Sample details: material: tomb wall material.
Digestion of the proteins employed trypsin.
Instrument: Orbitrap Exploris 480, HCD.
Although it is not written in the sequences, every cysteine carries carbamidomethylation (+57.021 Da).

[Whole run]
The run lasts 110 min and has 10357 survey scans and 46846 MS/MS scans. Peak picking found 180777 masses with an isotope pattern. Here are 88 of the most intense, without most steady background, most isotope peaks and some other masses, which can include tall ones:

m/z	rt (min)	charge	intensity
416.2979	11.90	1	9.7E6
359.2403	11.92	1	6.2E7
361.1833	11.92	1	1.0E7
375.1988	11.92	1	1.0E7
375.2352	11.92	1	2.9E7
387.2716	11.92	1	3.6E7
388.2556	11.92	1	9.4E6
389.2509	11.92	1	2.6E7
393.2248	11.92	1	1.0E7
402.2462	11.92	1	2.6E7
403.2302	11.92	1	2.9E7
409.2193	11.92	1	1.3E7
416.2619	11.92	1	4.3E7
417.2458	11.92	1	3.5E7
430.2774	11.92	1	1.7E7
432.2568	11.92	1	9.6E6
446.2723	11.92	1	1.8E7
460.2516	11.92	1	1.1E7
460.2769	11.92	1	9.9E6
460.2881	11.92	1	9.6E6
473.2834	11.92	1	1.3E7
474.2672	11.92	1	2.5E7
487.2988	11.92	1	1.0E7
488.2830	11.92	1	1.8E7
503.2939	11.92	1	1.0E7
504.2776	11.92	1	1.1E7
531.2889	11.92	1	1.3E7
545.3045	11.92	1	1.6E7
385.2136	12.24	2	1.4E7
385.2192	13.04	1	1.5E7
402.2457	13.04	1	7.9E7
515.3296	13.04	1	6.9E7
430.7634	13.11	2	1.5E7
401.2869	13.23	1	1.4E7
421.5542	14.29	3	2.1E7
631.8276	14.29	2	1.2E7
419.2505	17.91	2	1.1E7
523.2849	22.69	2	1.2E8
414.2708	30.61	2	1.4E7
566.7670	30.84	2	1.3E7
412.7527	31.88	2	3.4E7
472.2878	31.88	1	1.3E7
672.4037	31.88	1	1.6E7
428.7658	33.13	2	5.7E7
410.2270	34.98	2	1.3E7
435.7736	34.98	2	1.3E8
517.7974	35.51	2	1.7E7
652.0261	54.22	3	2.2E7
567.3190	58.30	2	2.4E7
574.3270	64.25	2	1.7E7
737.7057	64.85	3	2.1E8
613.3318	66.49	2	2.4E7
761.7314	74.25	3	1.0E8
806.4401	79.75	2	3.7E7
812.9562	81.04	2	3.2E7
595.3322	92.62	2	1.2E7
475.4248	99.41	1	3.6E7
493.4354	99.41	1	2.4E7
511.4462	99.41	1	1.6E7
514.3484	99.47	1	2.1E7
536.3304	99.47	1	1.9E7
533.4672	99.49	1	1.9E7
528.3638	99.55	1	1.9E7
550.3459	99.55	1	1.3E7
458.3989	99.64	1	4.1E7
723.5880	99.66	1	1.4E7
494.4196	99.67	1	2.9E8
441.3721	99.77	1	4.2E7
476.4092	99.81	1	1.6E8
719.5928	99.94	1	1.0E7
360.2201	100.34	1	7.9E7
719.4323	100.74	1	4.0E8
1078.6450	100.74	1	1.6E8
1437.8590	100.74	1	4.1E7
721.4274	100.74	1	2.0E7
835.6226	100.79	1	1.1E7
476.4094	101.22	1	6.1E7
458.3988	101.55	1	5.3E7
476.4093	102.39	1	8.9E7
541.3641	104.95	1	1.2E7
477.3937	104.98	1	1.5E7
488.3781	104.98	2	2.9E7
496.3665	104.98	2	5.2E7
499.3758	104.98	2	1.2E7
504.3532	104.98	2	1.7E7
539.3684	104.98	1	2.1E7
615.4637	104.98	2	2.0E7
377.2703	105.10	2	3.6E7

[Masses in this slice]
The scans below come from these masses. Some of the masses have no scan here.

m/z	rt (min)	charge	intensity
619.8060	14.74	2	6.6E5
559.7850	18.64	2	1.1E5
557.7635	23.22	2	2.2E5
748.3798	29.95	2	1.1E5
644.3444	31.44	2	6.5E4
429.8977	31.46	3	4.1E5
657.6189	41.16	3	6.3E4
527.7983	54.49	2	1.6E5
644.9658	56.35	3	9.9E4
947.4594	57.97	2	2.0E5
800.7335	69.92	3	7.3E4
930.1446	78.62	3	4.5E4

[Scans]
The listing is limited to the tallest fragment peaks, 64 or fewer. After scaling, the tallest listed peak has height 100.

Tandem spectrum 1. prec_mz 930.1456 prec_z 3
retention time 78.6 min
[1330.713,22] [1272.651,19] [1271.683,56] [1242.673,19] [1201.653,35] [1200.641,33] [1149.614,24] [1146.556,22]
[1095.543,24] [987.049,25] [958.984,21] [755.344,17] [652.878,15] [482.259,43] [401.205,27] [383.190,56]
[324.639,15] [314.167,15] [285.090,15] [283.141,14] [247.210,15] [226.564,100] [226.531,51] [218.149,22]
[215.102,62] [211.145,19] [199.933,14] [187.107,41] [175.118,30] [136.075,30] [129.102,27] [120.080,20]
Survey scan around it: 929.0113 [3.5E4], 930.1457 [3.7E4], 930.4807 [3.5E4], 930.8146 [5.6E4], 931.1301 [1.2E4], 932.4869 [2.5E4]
Peak annotations: 129.102 (y_1-H2O+) | 187.107 (a_2+) | 215.102 (b_2+) | 218.149 (y_2+) | 314.167 (b_3+) | 383.190 (b_4-H2O+) | 401.205 (b_4+) | 482.259 (b_5-H2O+) | 958.984 (y_19++) | 1095.543 (y_22++) | 1200.641 (y_11+) | 1201.653 (y_11+ M+1) | 1271.683 (y_12+)
Peptide call: DVVSVVADSGDTTSAIAPTEADKLIDAK (90%)

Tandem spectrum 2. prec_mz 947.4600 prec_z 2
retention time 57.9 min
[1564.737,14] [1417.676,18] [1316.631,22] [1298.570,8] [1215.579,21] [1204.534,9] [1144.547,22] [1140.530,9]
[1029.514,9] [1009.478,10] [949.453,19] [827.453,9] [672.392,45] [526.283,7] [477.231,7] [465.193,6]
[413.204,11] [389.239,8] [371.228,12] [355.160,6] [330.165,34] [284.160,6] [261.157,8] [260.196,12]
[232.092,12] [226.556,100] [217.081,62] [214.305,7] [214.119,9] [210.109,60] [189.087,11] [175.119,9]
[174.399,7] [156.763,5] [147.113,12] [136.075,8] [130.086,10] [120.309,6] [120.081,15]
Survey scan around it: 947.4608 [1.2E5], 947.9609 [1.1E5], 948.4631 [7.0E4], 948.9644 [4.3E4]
Peak annotations: 120.081 (Imm-F) | 130.086 (y_1-NH3+) | 147.113 (y_1+) | 189.087 (a_2+) | 217.081 (b_2+) | 260.196 (y_2+) | 261.157 (internal IF) | 284.160 (internal PSV) | 330.165 (b_3+) | 371.228 (y_3-H2O+) | 389.239 (y_3+) | 413.204 (internal PSVE) | 477.231 (b_4+) | 526.283 (internal PSVEI) | 672.392 (y_6+) | 1029.514 (y_9+) | 1144.547 (y_10+) | 1215.579 (y_11+) | 1316.631 (y_12+) | 1417.676 (y_13+) | 1564.737 (y_14+)
Peptide call: SEIFTTADDNQPSVEIK (99%)

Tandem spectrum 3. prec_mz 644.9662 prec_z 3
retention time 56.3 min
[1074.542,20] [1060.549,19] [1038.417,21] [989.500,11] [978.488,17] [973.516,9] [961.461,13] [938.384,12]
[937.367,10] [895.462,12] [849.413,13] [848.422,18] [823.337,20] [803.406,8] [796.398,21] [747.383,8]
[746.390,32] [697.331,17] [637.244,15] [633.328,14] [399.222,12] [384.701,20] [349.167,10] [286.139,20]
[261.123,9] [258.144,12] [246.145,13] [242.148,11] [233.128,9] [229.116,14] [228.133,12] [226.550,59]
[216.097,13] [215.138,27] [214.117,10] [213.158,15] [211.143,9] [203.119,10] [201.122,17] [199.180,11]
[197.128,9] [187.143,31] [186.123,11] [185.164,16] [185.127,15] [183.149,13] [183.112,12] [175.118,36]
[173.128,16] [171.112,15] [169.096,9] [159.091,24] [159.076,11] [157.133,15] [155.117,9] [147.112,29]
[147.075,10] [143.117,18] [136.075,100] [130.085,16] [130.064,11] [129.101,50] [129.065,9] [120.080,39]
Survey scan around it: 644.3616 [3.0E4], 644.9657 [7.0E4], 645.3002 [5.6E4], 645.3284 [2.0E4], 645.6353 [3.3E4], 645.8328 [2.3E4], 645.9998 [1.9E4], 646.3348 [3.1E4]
Peak annotations: 129.101 (y_1-H2O+) | 130.085 (y_1-NH3+) | 136.075 (Imm-Y) | 147.112 (y_1+) | 159.091 (Imm-W) | 233.128 (a_2+) | 258.144 (y_2-H2O+) | 261.123 (b_2+) | 349.167 (b_6++) | 637.244 (y_5+) | 697.331 (b_6+) | 796.398 (b_7+) | 823.337 (y_6+) | 895.462 (b_8+) | 937.367 (y_7+) | 978.488 (b_9-H2O+) | 1038.417 (y_8+)
Peptide call: YPIEHGVVTNWDDMEK (98%)

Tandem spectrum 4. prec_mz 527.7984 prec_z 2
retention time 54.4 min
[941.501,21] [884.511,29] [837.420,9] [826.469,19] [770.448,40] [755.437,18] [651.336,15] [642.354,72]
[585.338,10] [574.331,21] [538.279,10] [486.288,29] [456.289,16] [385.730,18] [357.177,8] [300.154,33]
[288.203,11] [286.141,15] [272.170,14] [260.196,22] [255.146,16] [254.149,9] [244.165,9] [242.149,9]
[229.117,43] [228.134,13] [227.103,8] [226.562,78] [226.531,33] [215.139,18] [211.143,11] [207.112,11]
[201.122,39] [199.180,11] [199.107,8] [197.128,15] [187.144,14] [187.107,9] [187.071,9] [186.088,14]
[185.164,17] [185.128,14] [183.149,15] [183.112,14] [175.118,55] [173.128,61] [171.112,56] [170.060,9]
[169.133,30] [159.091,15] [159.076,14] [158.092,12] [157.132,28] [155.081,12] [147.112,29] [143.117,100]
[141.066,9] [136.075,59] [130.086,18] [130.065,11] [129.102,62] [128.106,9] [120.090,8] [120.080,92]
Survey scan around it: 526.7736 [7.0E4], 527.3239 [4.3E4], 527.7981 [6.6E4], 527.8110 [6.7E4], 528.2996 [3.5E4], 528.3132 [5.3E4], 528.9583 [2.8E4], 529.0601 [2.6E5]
Peak annotations: 158.092 (y_1-NH3+) | 175.118 (y_1+) | 201.122 (a_2+) | 229.117 (b_2+) | 242.149 (internal ALG) | 255.146 (y_2-NH3+) | 272.170 (y_2+) | 300.154 (b_3+) | 357.177 (internal DALG) | 456.289 (y_4+) | 585.338 (y_5+) | 642.354 (y_6+) | 755.437 (y_7+) | 826.469 (y_8+) | 941.501 (y_9+)
Peptide call: LDALGEALPR (99%)

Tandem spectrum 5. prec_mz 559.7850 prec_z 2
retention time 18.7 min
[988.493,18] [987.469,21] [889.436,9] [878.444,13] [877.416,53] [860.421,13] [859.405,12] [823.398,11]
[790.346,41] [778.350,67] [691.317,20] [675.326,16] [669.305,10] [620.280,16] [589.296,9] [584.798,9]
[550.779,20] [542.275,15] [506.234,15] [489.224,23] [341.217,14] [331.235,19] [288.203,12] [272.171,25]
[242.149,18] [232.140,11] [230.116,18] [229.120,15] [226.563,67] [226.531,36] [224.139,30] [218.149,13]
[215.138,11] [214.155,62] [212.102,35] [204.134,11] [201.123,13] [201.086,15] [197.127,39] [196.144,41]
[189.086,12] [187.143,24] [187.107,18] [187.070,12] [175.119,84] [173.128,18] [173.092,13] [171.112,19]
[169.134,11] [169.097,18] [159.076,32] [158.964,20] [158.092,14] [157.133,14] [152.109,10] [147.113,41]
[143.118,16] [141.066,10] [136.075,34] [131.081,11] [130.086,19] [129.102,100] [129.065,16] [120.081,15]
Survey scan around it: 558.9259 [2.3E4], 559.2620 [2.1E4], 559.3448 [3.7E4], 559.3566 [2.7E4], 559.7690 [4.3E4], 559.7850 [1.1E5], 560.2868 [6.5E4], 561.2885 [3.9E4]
Peak annotations: 129.102 (y_1-H2O+) | 130.086 (y_1-NH3+) | 147.113 (y_1+) | 214.155 (a_2+) | 224.139 (b_2-H2O+) | 242.149 (b_2+) | 341.217 (b_3+) | 506.234 (y_5+) | 550.779 (parent-H2O++) | 620.280 (y_6+) | 691.317 (y_7+) | 778.350 (y_8+) | 823.398 (b_9-H2O+) | 859.405 (y_9-H2O+) | 877.416 (y_9+)
Peptide call: QLVSANGGNMK (99%)

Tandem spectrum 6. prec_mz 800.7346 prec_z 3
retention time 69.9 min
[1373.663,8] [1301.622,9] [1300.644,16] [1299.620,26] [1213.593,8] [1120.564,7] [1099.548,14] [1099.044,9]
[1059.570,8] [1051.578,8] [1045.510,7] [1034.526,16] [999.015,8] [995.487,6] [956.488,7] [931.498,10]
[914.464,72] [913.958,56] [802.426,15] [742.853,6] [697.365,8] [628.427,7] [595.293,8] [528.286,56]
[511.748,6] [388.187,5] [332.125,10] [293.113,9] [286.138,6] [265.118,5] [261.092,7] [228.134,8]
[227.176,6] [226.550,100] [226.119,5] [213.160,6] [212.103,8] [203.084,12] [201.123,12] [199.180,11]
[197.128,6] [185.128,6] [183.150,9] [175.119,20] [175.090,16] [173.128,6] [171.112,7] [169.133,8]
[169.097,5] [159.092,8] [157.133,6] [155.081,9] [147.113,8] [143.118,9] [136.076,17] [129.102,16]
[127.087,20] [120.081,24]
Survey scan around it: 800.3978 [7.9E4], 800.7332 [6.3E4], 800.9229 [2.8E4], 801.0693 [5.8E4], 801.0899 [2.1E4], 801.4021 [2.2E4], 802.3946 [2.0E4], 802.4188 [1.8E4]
Peak annotations: 120.081 (Imm-F) | 175.090 (a_2+) | 175.119 (y_1+) | 203.084 (b_2+) | 332.125 (b_3+) | 528.286 (y_5+) | 595.293 (y_10++) | 913.958 (y_16++) | 914.464 (y_16++ M+1) | 999.015 (y_18++) | 1034.526 (y_19++) | 1099.044 (y_20++) | 1099.548 (y_20++ M+1)
Peptide call: AMEAGIPVINVDREFNDPNAAR picked at isotope +1 (90%)

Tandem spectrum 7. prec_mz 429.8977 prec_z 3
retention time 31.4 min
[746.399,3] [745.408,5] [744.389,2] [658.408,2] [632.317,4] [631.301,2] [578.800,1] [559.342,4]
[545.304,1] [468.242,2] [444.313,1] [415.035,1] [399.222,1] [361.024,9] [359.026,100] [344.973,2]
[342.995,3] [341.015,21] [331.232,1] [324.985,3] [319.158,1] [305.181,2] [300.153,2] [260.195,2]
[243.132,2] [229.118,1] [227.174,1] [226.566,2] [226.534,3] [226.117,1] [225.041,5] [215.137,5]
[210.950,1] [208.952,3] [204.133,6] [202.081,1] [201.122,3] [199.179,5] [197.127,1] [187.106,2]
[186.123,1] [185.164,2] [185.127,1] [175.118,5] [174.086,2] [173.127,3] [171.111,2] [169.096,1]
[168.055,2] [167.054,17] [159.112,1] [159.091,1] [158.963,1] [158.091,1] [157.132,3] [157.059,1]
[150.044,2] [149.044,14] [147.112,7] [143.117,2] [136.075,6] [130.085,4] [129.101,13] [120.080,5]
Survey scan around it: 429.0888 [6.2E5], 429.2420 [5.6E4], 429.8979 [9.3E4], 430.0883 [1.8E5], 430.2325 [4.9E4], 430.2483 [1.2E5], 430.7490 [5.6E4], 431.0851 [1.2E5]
Peak annotations: 129.101 (y_1-H2O+) | 130.085 (y_1-NH3+) | 147.112 (y_1+) | 186.123 (y_2-H2O+) | 187.106 (y_2-NH3+) | 204.133 (y_2+) | 215.137 (a_2+) | 243.132 (b_2+) | 300.153 (b_3+) | 319.158 (y_3+) | 632.317 (y_6+) | 745.408 (y_7+)
Peptide call: LEGDKLEALDGK (90%)

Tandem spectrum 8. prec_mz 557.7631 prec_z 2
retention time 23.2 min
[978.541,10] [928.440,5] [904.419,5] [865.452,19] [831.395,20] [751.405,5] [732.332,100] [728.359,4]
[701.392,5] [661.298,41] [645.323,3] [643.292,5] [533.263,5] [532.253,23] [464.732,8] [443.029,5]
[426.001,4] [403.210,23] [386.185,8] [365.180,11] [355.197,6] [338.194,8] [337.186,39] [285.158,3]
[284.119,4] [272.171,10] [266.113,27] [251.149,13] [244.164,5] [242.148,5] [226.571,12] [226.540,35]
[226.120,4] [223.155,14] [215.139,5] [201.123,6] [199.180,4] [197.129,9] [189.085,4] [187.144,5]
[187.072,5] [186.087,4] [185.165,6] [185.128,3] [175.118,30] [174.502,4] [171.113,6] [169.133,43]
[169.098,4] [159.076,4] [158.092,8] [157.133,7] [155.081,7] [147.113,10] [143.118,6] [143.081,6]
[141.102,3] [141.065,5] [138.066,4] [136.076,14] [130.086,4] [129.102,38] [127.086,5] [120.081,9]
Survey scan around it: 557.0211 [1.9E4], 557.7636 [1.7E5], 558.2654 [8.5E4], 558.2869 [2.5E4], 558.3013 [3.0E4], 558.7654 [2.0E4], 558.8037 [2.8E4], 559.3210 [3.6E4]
Peak annotations: 127.086 (internal GP-CO) | 143.118 (internal VA-CO) | 155.081 (internal GP) | 158.092 (y_1-NH3+) | 159.076 (a_2+) | 169.133 (internal PV-CO) | 171.113 (internal VA) | 175.118 (y_1+) | 187.072 (b_2+) | 197.129 (internal PV) | 266.113 (b_3-H2O+) | 284.119 (b_3+) | 365.180 (b_4-H2O+) | 386.185 (y_3-NH3+) | 403.210 (y_3+) | 464.732 (y_8++) | 532.253 (y_4+) | 643.292 (y_5-H2O+) | 661.298 (y_5+) | 732.332 (y_6+) | 831.395 (y_7+) | 928.440 (y_8+)
Peptide call: EGPVAEEPMR (99%)

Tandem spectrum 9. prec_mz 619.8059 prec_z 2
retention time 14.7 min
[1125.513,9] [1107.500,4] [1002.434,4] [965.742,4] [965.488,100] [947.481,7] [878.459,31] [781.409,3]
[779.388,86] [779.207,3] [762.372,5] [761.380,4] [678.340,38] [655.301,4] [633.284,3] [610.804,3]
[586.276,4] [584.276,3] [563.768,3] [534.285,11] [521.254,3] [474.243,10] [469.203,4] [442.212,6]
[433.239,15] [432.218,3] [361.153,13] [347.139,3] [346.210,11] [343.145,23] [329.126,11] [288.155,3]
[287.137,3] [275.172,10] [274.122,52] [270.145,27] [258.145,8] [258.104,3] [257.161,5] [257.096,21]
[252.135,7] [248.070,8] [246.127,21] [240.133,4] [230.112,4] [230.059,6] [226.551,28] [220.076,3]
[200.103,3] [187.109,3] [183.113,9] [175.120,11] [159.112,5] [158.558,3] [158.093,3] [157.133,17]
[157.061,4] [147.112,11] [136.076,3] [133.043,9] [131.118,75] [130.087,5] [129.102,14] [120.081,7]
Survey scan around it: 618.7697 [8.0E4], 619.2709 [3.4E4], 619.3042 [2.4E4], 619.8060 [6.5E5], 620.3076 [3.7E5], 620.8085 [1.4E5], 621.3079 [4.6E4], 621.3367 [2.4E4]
Peak annotations: 129.102 (y_1-H2O+) | 130.087 (y_1-NH3+) | 133.043 (Imm-C(cam)) | 147.112 (y_1+) | 159.112 (internal SV-CO) | 187.109 (internal SV) | 200.103 (internal AQ) | 220.076 (internal CS-CO) | 230.059 (internal CS-H2O) | 246.127 (a_2+) | 248.070 (internal CS) | 257.161 (y_2-H2O+) | 258.145 (y_2-NH3+) | 270.145 (internal SVT-H2O) | 274.122 (b_2+) | 275.172 (y_2+) | 287.137 (internal SAQ) | 288.155 (internal SVT) | 329.126 (internal CSV-H2O) | 343.145 (b_3-H2O+) | 346.210 (y_3+) | 347.139 (internal CSV) | 361.153 (b_3+) | 433.239 (y_4+) | 442.212 (b_4-H2O+) | 474.243 (y_10-H2O++) | 534.285 (y_5+) | 610.804 (parent-H2O++) | 678.340 (y_7+) | 761.380 (y_8-H2O+) | 762.372 (y_8-NH3+) | 779.388 (y_8+) | 878.459 (y_9+) | 947.481 (y_10-H2O+) | 965.488 (y_10+) | 1107.500 (y_11-H2O+) | 1125.513 (y_11+)
Peptide call: LCSVTGSTSAQK (99%)

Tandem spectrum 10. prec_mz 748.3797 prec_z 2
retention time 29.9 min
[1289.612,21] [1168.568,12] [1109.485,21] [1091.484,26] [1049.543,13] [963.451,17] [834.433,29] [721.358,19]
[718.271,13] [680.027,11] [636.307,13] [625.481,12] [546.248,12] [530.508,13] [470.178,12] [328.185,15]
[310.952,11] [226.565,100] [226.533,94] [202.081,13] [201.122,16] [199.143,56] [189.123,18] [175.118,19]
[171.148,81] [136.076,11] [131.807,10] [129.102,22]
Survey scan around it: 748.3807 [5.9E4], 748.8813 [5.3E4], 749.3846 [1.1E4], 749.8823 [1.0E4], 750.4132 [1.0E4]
Peak annotations: 171.148 (a_2+) | 189.123 (y_2+) | 199.143 (b_2+) | 328.185 (b_3+) | 721.358 (b_7+) | 834.433 (b_8+) | 1049.543 (b_11+) | 1168.568 (y_13+) | 1289.612 (b_14-H2O+)
Peptide call: VVEGAQHLGSAGNSIG (90%)

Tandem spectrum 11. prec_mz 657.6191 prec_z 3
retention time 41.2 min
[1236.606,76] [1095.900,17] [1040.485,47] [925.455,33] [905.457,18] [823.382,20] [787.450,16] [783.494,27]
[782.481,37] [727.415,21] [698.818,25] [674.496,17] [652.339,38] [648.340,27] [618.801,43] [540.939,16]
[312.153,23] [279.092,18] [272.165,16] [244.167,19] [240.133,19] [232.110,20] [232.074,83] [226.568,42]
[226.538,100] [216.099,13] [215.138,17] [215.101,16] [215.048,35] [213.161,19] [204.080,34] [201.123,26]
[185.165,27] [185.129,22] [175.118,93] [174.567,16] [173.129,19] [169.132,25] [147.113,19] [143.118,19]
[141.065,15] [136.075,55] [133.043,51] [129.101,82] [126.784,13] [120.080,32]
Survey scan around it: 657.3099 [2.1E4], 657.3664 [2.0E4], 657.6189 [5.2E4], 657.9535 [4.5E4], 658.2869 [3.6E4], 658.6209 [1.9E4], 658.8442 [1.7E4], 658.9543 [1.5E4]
Peak annotations: 133.043 (Imm-C(cam)) | 136.075 (Imm-Y) | 175.118 (y_1+) | 204.080 (a_2+) | 232.074 (b_2+) | 312.153 (internal PVD) | 618.801 (y_10++) | 652.339 (y_5+) | 698.818 (y_11++) | 925.455 (y_7+) | 1040.485 (y_8+) | 1236.606 (y_10+)
Peptide call: ACVDECPVDCIYEGKR (90%)

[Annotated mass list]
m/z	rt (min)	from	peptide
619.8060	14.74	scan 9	LCSVTGSTSAQK
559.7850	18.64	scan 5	QLVSANGGNMK
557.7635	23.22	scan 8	EGPVAEEPMR
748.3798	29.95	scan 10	VVEGAQHLGSAGNSIG
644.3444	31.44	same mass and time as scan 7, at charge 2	LEGDKLEALDGK
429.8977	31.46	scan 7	LEGDKLEALDGK
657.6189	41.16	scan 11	ACVDECPVDCIYEGKR
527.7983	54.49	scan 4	LDALGEALPR
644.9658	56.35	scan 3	YPIEHGVVTNWDDMEK
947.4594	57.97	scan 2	SEIFTTADDNQPSVEIK
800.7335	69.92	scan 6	AMEAGIPVINVDREFNDPNAAR picked at isotope +1
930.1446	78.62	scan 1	DVVSVVADSGDTTSAIAPTEADKLIDAK